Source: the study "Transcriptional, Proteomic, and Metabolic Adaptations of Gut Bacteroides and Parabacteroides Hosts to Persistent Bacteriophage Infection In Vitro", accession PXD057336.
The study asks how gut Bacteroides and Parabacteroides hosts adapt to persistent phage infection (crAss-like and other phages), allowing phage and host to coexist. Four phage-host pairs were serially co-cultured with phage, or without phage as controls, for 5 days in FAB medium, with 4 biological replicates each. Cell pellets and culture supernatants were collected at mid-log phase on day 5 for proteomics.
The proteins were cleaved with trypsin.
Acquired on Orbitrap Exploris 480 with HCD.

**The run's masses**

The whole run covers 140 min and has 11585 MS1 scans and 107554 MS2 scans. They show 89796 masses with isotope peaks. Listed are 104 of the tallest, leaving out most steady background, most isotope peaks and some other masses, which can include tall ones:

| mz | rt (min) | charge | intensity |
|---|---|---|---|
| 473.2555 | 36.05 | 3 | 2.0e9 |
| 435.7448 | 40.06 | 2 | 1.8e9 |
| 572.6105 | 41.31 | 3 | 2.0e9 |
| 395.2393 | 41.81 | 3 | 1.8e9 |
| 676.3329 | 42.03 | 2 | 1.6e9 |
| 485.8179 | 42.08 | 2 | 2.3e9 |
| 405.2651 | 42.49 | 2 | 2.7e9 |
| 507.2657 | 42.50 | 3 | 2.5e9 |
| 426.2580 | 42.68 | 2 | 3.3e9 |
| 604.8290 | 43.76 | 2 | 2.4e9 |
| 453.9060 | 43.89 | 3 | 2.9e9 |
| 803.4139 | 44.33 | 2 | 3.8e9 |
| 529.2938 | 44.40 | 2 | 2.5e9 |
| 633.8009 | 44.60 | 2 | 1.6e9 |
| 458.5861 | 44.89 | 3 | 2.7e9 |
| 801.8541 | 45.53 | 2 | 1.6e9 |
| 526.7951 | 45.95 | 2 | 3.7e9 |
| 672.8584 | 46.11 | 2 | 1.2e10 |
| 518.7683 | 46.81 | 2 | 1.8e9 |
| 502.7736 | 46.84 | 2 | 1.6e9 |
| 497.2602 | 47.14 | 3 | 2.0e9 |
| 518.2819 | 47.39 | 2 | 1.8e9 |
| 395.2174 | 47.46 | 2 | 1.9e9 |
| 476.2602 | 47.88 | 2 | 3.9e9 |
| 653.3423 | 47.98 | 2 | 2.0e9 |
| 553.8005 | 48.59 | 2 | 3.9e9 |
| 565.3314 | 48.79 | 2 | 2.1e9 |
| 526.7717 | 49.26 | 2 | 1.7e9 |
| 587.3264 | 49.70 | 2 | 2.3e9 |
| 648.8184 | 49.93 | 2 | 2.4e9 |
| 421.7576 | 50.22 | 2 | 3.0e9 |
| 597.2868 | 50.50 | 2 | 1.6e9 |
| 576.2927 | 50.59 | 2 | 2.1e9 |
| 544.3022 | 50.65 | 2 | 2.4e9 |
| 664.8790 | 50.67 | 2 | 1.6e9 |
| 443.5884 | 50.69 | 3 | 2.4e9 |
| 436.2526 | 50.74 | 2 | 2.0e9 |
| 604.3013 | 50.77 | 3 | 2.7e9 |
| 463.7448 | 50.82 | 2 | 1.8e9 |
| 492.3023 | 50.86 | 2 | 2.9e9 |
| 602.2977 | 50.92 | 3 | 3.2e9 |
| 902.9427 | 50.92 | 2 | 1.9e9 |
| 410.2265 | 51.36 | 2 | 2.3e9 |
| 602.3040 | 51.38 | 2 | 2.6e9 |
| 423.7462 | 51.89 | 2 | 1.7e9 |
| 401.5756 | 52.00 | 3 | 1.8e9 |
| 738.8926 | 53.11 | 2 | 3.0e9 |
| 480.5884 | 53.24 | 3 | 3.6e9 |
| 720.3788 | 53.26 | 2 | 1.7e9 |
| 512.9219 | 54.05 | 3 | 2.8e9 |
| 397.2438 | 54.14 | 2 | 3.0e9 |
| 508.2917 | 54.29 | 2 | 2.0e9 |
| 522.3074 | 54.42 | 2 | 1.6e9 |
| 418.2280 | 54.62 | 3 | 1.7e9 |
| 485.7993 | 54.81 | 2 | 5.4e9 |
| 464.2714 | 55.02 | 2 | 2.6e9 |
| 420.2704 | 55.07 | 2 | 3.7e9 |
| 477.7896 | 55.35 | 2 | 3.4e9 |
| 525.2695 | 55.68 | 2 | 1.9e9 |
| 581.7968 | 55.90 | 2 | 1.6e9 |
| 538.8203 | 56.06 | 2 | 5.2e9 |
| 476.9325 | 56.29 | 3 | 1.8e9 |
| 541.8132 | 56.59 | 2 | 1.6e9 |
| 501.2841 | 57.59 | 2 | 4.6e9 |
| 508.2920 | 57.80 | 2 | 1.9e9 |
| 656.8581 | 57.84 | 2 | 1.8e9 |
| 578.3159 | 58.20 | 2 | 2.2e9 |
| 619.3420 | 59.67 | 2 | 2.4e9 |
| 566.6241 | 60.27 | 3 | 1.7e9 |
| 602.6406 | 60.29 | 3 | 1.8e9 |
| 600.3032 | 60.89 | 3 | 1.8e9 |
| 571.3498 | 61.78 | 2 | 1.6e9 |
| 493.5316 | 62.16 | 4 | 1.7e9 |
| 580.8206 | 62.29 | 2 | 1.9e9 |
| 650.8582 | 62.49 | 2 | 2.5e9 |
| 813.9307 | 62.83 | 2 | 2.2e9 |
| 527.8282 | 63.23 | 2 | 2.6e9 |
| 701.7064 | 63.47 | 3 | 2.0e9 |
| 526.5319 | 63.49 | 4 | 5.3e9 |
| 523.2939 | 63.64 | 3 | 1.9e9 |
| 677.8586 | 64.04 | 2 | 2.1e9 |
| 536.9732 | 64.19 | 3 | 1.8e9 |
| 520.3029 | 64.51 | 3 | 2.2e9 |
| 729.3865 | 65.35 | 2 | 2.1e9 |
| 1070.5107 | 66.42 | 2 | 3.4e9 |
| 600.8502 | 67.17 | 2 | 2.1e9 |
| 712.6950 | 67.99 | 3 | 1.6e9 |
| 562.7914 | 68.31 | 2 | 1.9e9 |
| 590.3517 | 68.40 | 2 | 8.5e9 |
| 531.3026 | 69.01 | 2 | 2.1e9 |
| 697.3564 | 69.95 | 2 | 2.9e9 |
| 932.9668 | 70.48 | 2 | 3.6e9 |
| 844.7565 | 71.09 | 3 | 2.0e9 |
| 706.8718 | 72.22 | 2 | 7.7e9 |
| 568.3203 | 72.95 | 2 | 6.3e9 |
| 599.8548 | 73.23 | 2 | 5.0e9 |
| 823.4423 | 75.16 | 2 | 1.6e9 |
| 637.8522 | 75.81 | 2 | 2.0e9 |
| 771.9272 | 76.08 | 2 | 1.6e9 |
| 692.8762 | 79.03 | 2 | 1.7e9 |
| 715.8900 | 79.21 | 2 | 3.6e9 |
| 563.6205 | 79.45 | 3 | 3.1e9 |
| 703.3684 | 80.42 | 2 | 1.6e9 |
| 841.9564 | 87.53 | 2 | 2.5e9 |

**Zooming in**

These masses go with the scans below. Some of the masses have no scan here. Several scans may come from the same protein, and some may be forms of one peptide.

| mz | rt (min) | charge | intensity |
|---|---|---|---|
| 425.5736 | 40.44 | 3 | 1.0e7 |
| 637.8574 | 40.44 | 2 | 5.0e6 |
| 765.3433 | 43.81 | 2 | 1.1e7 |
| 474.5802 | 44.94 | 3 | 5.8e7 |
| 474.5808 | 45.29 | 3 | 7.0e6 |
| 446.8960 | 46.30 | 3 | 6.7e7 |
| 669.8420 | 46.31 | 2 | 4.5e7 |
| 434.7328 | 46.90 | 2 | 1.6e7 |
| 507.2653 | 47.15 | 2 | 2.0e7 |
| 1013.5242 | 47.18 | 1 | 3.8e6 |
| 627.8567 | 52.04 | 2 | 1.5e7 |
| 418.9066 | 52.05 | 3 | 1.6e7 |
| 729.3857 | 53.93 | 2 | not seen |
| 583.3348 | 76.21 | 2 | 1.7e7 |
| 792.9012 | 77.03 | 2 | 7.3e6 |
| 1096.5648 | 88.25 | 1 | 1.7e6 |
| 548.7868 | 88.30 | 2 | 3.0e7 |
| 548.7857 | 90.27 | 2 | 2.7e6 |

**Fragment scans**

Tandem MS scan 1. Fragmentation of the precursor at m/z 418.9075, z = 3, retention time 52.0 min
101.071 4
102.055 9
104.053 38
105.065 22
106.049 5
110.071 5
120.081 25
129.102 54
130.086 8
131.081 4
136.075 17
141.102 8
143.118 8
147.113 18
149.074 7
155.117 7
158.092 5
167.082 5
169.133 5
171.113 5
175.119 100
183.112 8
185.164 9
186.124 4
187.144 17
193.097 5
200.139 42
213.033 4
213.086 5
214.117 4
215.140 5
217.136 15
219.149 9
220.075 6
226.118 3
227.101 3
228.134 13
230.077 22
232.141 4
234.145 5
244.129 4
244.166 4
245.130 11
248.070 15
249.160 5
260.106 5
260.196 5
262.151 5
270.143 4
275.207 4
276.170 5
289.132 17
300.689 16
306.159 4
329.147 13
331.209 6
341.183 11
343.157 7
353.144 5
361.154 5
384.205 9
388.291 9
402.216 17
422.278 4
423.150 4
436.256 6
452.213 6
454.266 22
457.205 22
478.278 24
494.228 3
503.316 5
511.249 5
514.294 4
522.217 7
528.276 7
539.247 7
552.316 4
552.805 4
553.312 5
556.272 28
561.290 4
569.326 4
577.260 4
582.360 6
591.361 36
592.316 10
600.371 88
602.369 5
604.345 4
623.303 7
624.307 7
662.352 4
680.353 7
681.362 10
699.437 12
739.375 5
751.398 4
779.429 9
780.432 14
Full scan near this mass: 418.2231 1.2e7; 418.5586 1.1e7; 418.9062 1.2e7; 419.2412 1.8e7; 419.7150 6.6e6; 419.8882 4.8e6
Identified fragments:
129.102 y1-H2O
130.086 y1-NH3
147.113 y1
200.139 a2
228.134 b2
260.196 y2
300.689 y5²⁺
329.147 internal-DNV
341.183 internal-PDK
343.157 b3
388.291 y3
454.266 internal-PDKL
457.205 b4
503.316 y4
514.294 y9²⁺
528.276 a5
539.247 b5-NH3
556.272 b5
582.360 y5-H2O
600.371 y5
699.437 y6
Possible sequences:
  NIDNVVPDKLK, 0.99
Looks chimeric with: SC[+57.0215]LFVGR (2+), giving y1 175.119, y2 232.141, b2 248.070, y3 331.209, b3 361.154, y4 478.278, y5 591.361

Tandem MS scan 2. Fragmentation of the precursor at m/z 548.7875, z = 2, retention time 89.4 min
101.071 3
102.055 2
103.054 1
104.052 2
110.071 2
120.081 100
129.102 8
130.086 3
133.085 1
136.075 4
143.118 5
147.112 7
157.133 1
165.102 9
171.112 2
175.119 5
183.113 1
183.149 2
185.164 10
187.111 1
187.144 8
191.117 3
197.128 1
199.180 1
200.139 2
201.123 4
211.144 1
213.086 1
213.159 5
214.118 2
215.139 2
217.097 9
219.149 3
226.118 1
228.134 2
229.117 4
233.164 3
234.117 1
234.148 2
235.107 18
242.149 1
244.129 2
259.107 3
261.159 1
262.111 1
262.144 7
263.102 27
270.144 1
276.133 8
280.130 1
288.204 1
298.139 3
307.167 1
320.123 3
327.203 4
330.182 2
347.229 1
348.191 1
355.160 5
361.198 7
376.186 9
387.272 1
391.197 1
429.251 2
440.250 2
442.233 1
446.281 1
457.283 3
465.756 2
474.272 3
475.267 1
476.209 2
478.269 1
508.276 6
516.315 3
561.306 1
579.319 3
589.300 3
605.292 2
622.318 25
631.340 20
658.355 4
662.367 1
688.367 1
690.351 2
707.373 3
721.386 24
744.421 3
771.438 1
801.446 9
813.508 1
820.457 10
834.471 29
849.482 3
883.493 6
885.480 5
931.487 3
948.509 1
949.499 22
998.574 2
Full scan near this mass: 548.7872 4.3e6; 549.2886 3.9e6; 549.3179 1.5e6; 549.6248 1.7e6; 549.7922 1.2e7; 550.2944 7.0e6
Identified fragments:
120.081 imm(F)
129.102 y1-H2O
130.086 y1-NH3
147.112 y1
201.123 internal-DL-CO
214.118 internal-VN
229.117 internal-DL
235.107 a2
244.129 y2-H2O
263.102 b2
348.191 a3
361.198 y6²⁺
376.186 b3
474.272 internal-LVNF
508.276 y4
589.300 b5
605.292 y5-NH3
622.318 y5
721.386 y6
834.471 y7
931.487 y8-H2O
949.499 y8
Possible sequences:
  FDLVNFVDK, 0.99
Looks chimeric with: VLNLPWVEK (2+), giving b2 213.159, b3 327.203, y4 561.306, y5 658.355, y6 771.438, y7 885.480

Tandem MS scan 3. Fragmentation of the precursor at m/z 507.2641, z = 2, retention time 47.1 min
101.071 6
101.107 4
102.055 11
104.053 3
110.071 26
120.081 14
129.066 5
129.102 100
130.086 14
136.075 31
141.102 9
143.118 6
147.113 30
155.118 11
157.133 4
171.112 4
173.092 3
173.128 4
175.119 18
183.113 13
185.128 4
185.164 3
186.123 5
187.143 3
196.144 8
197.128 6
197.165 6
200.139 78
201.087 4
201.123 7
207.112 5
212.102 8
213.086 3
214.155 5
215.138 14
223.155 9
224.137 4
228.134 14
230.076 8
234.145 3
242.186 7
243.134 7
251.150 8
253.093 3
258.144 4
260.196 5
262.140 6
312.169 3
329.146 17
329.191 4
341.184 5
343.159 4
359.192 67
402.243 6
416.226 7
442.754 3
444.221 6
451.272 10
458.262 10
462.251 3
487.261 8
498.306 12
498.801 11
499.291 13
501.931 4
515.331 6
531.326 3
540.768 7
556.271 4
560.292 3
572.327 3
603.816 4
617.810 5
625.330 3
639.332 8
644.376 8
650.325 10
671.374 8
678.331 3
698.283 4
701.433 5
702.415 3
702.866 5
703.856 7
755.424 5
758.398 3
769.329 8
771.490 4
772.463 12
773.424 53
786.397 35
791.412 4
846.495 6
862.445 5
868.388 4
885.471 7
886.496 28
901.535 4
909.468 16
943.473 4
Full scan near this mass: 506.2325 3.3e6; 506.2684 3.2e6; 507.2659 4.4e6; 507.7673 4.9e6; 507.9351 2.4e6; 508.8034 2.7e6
Relative to scan 1, the neutral mass is about 241.19 Da lighter. Shared peaks include scan 1's b2, b3, b5 and y1. Moved by the same mass: scan 1's y5 to 359.192 (y3 here).
Identified fragments:
101.107 imm(K)
129.102 y1-H2O
130.086 y1-NH3
147.113 y1
200.139 a2
228.134 b2
262.140 y2
329.146 internal-DNV
341.184 y3-H2O
343.159 b3
359.192 y3
458.262 y4
556.271 b5
671.374 y6
786.397 y7
Possible sequences:
  NIDNVVPDK, 0.99

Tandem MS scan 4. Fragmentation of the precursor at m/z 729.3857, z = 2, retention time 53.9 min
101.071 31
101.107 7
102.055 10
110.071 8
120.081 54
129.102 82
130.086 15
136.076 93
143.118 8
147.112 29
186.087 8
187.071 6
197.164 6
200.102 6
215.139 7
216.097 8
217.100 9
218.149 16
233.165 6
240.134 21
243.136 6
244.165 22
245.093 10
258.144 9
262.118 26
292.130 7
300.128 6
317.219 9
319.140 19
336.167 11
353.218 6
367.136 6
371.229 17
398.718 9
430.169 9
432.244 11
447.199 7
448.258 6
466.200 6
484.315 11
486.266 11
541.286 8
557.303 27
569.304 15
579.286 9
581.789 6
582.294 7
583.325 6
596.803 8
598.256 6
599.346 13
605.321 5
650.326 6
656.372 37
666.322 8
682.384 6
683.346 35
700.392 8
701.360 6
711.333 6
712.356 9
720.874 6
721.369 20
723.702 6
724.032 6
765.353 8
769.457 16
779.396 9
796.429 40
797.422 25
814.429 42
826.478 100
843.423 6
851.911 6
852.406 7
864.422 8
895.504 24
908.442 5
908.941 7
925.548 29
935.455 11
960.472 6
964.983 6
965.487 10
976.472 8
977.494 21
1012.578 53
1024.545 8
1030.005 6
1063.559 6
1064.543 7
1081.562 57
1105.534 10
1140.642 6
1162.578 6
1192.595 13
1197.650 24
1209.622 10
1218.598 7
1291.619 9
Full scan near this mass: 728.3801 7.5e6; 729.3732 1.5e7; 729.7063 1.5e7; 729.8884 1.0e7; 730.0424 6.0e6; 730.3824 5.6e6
Identified fragments: no assignments
Possible sequences: unassigned
Seems to contain ions of: KEILDTNYQGEVINHDVAK (3+), giving y1 147.112, y2 218.149, b2 258.144, y3 317.219, b3 371.229, y4 432.244, b4 484.315, y5 569.304, y6 683.346, b6 700.392, y7 796.429, b7 814.429, y8 895.504, b8 977.494, y9 1024.545, y10 1081.562, b10 1162.578, y11 1209.622, b11 1291.619

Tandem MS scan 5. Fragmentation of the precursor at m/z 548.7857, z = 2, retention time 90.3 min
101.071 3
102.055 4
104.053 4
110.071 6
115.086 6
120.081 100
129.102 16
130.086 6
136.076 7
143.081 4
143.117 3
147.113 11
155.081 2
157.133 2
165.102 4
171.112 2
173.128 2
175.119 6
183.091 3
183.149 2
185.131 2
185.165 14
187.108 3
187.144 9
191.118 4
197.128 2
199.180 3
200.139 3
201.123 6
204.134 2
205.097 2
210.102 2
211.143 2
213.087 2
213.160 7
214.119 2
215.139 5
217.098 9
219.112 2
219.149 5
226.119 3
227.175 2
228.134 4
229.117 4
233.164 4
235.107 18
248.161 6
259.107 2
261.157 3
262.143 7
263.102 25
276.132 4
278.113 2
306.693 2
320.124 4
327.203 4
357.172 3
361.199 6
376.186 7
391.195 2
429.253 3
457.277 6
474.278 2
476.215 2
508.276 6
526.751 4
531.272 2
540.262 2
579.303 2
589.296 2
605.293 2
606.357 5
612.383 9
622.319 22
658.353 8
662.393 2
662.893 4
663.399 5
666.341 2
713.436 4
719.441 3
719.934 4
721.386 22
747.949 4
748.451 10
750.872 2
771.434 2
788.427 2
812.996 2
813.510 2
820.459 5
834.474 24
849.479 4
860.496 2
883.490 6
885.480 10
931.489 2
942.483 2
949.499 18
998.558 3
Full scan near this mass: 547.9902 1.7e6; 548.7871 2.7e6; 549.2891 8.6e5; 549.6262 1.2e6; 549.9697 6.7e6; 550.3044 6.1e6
The same precursor as scan 2. Shared peaks include that scan's b5, y1, y4, y5, y6, y6²⁺, y7 and y8.
Identified fragments:
120.081 imm(F)
129.102 y1-H2O
130.086 y1-NH3
147.113 y1
185.165 internal-LV-CO
201.123 internal-DL-CO
213.160 internal-LV
214.119 internal-VN
229.117 internal-DL
235.107 a2
263.102 b2
327.203 internal-LVN
361.199 y6²⁺
376.186 b3
476.215 internal-NFVD
508.276 y4
589.296 b5
605.293 y5-NH3
622.319 y5
721.386 y6
834.474 y7
931.489 y8-H2O
949.499 y8
Possible sequences:
  FDLVNFVDK, 0.99

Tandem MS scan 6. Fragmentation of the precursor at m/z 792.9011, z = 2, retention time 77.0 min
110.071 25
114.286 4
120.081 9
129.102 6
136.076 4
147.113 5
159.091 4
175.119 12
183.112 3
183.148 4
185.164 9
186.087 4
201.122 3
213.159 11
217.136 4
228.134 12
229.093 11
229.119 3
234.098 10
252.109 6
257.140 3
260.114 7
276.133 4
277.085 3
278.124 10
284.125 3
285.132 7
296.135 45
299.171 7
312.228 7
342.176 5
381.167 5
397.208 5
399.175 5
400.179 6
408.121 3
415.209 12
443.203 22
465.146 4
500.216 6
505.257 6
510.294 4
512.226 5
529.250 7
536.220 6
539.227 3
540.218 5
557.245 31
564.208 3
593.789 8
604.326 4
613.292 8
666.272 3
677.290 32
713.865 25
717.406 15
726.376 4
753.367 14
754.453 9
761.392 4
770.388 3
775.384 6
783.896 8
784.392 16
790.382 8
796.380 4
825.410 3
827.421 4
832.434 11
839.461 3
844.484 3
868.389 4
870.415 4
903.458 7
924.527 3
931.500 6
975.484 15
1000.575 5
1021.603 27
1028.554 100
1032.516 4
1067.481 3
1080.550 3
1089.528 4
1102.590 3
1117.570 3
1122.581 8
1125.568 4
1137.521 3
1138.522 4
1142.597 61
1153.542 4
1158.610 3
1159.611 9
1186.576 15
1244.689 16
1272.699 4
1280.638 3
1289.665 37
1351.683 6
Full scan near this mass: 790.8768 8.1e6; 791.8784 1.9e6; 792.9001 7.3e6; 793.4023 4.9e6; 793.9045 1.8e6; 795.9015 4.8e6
Identified fragments:
110.071 imm(H)
120.081 imm(F)
175.119 y1
185.164 internal-LV-CO
213.159 internal-LV
257.140 internal-HF-CO
278.124 b3-H2O
285.132 internal-HF
296.135 b3
399.175 internal-HFN
415.209 a4
443.203 b4
505.257 y4
529.250 a5
540.218 b5-NH3
557.245 b5
604.326 y5
713.865 y12²⁺
717.406 y6
753.367 b7
783.896 parent-H2O²⁺
784.392 parent-NH3²⁺
832.434 y7
868.389 b8
931.500 y8
1028.554 y9
1080.550 b10
1125.568 y10-NH3
1142.597 y10
1289.665 y11
Possible sequences:
  GTHFNPVDLVC[+57.0215]AVR, 0.99
Looks chimeric with: LDGNPGELIPEEM[+15.9949]R (2+), giving b2 229.119, b4 400.179, y5 677.290, b8 796.380, y7 903.458, y9 1089.528, y10 1186.576

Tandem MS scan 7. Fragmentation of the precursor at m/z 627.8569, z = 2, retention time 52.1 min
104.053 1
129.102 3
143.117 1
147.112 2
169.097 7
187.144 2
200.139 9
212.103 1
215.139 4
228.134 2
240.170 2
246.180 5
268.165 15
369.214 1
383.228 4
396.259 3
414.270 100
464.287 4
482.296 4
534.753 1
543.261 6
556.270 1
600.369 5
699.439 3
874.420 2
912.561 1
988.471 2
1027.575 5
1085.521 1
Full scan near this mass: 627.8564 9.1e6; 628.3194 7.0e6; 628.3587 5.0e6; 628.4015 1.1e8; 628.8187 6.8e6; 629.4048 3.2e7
Same neutral mass as scan 1, at another charge and at about the same time. The peaks in common include that scan's b2, b5, y1, y5 and y6.
Identified fragments:
129.102 y1-H2O
147.112 y1
200.139 a2
228.134 b2
556.270 b5
600.369 y5
699.439 y6
1027.575 y9
Possible sequences:
  NIDNVVPDKLK, 0.90
Looks chimeric with: GLPNNDIVEER (2+), giving b3 268.165, y7 874.420, y8 988.471, y9 1085.521

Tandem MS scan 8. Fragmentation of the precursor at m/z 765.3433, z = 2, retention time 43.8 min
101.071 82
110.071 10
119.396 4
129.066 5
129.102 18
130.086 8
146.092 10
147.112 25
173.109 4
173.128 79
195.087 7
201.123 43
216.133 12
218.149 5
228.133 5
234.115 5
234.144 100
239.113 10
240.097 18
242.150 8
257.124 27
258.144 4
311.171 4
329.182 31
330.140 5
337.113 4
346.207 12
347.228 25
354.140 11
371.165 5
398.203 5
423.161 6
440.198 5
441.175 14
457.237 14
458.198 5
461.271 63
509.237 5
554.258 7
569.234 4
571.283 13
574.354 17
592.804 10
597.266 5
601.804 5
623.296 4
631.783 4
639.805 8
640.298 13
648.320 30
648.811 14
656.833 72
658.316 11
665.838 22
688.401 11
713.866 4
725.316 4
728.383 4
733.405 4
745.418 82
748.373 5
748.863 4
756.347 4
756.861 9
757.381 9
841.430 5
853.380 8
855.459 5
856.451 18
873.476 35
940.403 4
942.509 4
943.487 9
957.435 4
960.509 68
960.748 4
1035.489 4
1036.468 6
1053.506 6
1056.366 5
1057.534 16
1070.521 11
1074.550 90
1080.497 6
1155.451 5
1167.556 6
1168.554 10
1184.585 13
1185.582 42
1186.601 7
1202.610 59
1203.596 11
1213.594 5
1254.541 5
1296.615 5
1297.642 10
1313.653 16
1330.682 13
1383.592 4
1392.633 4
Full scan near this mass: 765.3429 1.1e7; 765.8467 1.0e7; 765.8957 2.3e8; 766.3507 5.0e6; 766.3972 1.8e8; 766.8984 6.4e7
Identified fragments:
110.071 imm(H)
129.102 y1-H2O
130.086 y1-NH3
147.112 y1
195.087 b2
258.144 y2-H2O
509.237 y9-H2O²⁺
569.234 b10-H2O²⁺
756.347 parent-H2O²⁺
1035.489 y9
1155.451 b10
1254.541 b11
1383.592 b12
1392.633 y12
Possible sequences:
  HGNWC[+57.0215]NTADVVEK, 0.90
Looks chimeric with: SLQQNSQGNINISK (2+), giving b2 201.123, y2 234.144, b3 329.182, b6 658.316, y6 688.401, y12 1330.682

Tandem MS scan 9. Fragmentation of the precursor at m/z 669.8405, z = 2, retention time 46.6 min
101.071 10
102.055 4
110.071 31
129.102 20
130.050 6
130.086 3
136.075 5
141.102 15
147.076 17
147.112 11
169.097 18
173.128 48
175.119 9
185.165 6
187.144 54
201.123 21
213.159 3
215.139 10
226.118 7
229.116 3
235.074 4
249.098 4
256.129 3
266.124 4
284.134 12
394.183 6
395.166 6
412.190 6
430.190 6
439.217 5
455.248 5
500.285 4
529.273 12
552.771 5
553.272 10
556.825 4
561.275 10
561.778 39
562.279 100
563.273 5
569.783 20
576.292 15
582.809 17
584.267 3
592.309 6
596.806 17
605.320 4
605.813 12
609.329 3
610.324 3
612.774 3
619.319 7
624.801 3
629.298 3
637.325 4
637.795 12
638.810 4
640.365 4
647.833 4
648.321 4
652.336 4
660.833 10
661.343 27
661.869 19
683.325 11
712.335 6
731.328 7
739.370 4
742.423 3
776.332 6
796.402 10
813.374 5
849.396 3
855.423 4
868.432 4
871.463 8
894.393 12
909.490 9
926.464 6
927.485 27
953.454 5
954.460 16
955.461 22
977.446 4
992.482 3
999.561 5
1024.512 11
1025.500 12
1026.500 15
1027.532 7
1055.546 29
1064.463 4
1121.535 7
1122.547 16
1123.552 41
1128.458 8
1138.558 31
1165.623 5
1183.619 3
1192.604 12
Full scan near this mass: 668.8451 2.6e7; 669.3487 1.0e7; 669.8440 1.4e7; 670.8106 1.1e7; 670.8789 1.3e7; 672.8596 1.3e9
Identified fragments:
101.071 imm(Q)
110.071 imm(H)
130.050 y1-NH3
147.076 y1
173.128 a2
201.123 b2
266.124 y2-H2O
284.134 y2
394.183 y3-H2O
395.166 y3-NH3
412.190 y3
430.190 b4
455.248 y7²⁺
561.275 y9-NH3²⁺
569.783 y9²⁺
596.806 b10²⁺
619.319 y10²⁺
660.833 parent-H2O²⁺
683.325 y5
796.402 y6
909.490 y7
927.485 b8
1024.512 y8
1055.546 b9
1121.535 y9-NH3
1138.558 y9
1192.604 b10
Possible sequences:
  TVNDLLRDQHQ, 0.99
Looks chimeric with: VLSM[+15.9949]YSDPEQR (2+), giving y1 175.119, b2 213.159, y4 529.273, y6 731.328, y7 894.393, y9 1128.458

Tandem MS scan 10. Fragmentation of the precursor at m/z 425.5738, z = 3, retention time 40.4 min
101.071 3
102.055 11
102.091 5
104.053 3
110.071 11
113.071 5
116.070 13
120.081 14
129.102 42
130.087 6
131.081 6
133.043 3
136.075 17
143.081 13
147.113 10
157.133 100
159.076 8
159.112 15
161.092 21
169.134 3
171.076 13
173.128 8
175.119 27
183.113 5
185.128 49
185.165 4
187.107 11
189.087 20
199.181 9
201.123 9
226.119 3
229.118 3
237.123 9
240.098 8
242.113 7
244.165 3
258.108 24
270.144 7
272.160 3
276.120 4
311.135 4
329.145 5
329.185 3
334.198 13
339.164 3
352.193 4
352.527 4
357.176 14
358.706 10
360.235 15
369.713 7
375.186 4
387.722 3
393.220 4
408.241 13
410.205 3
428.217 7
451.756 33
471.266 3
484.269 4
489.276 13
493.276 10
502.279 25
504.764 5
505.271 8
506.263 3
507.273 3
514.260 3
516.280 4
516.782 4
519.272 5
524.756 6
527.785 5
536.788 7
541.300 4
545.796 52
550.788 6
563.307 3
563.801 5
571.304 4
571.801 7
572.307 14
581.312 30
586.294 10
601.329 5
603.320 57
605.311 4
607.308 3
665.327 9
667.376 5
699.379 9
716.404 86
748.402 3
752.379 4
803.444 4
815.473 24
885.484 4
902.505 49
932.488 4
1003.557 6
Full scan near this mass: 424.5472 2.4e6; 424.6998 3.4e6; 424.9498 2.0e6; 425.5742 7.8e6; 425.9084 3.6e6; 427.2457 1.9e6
Identified fragments:
102.055 imm(E)
131.081 internal-AS-CO
157.133 a2
159.076 internal-AS
159.112 internal-SV-CO
161.092 internal-ST-CO
171.076 internal-ST-H2O
175.119 y1
185.128 b2
187.107 internal-SV
189.087 internal-ST
244.165 a3
258.108 internal-STS-H2O
272.160 b3
276.120 internal-STS
339.164 internal-LNE-H2O
357.176 internal-LNE
358.706 y6²⁺
360.235 y3
375.186 internal-STSV
408.241 y7²⁺
451.756 y8²⁺
471.266 y4-H2O
489.276 y4
493.276 y9-H2O²⁺
502.279 y9²⁺
536.788 y10-H2O²⁺
541.300 b6-H2O
545.796 y10²⁺
572.307 y11-H2O²⁺
581.312 y11²⁺
586.294 y5-NH3
603.320 y5
699.379 y6-NH3
716.404 y6
815.473 y7
885.484 y8-NH3
902.505 y8
1003.557 y9
Possible sequences:
  LASTSVLNEGKR, 0.99

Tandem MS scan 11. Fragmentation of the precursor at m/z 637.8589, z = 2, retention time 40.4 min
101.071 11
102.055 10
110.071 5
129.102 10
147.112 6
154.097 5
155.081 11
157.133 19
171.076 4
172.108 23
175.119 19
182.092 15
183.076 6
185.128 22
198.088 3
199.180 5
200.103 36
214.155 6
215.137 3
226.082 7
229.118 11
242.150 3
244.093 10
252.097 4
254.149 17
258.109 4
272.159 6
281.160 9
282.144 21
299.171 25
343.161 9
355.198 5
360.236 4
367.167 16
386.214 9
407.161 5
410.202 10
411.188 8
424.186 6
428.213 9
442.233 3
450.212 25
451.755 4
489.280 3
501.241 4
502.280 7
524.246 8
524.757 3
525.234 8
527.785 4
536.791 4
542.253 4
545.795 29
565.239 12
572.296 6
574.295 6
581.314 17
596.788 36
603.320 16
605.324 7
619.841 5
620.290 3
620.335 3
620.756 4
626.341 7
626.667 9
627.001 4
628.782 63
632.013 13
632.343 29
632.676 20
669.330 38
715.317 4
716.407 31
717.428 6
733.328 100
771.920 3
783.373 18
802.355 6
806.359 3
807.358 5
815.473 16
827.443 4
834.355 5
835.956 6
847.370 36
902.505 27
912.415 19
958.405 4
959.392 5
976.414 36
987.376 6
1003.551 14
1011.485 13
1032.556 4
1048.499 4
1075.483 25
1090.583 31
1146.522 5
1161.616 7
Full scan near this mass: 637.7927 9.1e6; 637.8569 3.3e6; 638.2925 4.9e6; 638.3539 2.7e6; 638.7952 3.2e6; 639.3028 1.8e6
The same neutral mass as scan 10, at another charge and at about the same time. Recurring here: scan 10's y6, y7, y8, y8²⁺, y9, y9²⁺, y10²⁺ and y11²⁺.
Identified fragments:
102.055 imm(E)
157.133 a2
175.119 y1
185.128 b2
254.149 b3-H2O
272.159 b3
355.198 b4-H2O
360.236 y3
442.233 b5-H2O
451.755 y8²⁺
489.280 y4
502.280 y9²⁺
536.791 y10-H2O²⁺
545.795 y10²⁺
581.314 y11²⁺
603.320 y5
716.407 y6
815.473 y7
902.505 y8
1003.551 y9
1090.583 y10
1161.616 y11
Possible sequences:
  LASTSVLNEGKR, 0.99
Looks chimeric with: QAVENPADGAM[+15.9949]R (2+), giving b2 200.103, b3 299.171, b4 428.213, y4 450.212, b5 542.253, y5 565.239, y7 733.328, y8 847.370, y9 976.414, y10 1075.483, y11 1146.522

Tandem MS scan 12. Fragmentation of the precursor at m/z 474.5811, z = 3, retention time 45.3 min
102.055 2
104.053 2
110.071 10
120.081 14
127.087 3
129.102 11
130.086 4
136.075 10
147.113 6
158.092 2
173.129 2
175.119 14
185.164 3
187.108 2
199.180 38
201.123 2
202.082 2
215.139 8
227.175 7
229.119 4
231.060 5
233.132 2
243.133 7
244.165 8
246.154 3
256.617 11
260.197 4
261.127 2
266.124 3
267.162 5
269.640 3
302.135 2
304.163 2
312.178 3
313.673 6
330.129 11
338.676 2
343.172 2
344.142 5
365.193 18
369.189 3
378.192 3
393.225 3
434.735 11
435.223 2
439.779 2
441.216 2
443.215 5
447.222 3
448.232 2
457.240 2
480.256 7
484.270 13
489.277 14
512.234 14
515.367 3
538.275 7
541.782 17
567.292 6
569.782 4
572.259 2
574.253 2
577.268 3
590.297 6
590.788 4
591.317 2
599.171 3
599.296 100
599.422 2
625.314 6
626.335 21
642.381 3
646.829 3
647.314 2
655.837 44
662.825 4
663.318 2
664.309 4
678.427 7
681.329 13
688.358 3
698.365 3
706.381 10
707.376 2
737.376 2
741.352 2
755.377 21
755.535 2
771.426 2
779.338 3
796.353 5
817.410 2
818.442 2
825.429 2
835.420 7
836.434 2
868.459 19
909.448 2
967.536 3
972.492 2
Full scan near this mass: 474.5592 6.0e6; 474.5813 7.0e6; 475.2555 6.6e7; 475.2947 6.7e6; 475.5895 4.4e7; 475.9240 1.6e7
Identified fragments:
102.055 imm(E)
110.071 imm(H)
120.081 imm(F)
158.092 y1-NH3
175.119 y1
261.127 y4-NH3²⁺
269.640 y4²⁺
312.178 y2
441.216 y3
538.275 y4
625.314 y5
681.329 b6-NH3
698.365 b6
825.429 y7
972.492 y8
Possible sequences:
  VNVHFTVSPEHR, 0.90
Looks chimeric with: IIDDVLEHGKER (3+), giving b2 227.175, y2 304.163, y4 489.277, y5 626.335, y6 755.377, y7 868.459, y8 967.536

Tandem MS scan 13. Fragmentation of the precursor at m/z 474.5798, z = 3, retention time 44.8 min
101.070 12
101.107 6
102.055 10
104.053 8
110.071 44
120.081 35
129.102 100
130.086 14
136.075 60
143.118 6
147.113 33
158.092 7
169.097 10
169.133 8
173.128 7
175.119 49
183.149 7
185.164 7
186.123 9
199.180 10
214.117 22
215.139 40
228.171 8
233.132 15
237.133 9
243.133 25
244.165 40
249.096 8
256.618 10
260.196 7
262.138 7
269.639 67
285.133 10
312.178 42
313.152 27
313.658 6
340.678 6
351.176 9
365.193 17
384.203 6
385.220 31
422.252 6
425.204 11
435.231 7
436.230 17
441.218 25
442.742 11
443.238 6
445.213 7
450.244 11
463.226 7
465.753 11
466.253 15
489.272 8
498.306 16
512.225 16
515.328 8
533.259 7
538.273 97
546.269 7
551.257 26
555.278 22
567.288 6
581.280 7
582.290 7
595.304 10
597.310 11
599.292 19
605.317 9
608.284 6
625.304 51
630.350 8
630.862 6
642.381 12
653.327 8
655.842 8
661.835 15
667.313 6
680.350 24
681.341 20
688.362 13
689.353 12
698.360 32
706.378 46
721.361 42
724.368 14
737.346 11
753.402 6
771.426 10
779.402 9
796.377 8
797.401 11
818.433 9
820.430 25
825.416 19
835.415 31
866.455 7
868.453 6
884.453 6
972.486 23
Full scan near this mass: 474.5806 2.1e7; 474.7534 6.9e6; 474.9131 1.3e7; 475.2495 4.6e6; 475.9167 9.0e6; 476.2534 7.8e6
Same precursor as scan 12 and at about the same time. Recurring here: that scan's y1, y2, y3, y4, y4²⁺, y5, y7 and y8.
Identified fragments:
102.055 imm(E)
110.071 imm(H)
120.081 imm(F)
158.092 y1-NH3
175.119 y1
186.123 a2
214.117 b2
237.133 internal-VH
269.639 y4²⁺
285.133 internal-HF
312.178 y2
313.152 y5²⁺
340.678 b6-H2O²⁺
351.176 internal-NVH
384.203 internal-VHF
422.252 a4
441.218 y3
450.244 b4
538.273 y4
546.269 y9-H2O²⁺
555.278 y9²⁺
597.310 b5
608.284 y5-NH3
625.304 y5
653.327 y11-NH3²⁺
661.835 y11²⁺
680.350 b6-H2O
681.341 b6-NH3
698.360 b6
724.368 y6
825.416 y7
866.455 b8-H2O
884.453 b8
972.486 y8
Possible sequences:
  VNVHFTVSPEHR, 0.99

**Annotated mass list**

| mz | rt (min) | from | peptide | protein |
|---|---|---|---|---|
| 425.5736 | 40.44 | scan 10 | LASTSVLNEGKR | ganB |
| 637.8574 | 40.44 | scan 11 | LASTSVLNEGKR | ganB |
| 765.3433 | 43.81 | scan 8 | HGNWC[+57.0215]NTADVVEK | ganB |
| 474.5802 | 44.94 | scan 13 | VNVHFTVSPEHR | DUF4301 family protein (A0A4V1YV07) |
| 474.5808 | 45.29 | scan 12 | VNVHFTVSPEHR | DUF4301 family protein (A0A4V1YV07) |
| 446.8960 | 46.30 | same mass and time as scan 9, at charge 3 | TVNDLLRDQHQ | DUF4301 family protein (A0A4V1YV07) |
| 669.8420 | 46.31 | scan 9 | TVNDLLRDQHQ | DUF4301 family protein (A0A4V1YV07) |
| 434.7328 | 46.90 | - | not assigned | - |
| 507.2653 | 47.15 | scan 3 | NIDNVVPDK | DUF4301 family protein (A0A4V1YV07) |
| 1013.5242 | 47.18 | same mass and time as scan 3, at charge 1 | NIDNVVPDK | DUF4301 family protein (A0A4V1YV07) |
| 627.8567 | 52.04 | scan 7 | NIDNVVPDKLK | DUF4301 family protein (A0A4V1YV07) |
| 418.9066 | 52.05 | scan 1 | NIDNVVPDKLK | DUF4301 family protein (A0A4V1YV07) |
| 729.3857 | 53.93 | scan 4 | not assigned | - |
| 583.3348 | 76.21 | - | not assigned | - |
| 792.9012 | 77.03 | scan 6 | GTHFNPVDLVC[+57.0215]AVR | DUF4301 family protein (A0A4V1YV07) |
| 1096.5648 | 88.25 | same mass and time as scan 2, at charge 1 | FDLVNFVDK | DUF4301 family protein (A0A4V1YV07) |
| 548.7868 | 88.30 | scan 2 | FDLVNFVDK | DUF4301 family protein (A0A4V1YV07) |
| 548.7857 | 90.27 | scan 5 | FDLVNFVDK | DUF4301 family protein (A0A4V1YV07) |

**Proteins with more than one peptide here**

- Scans 1, 2, 3, 5, 6, 7, 9, 12 and 13: 6 peptides of DUF4301 family protein (DWZ32_07550, A0A4V1YV07, Bacteroides intestinalis). These scans cover residues 195-206, 283-293, 419-432, 439-447 and 495-505 of its 505 residues.
- Scans 8, 10 and 11: 2 peptides of Arabinogalactan endo-beta-1,4-galactanase (ganB, A0A6N2TFS0, Bacteroides intestinalis). These scans cover residues 97-109 and 332-343 of its 394 residues.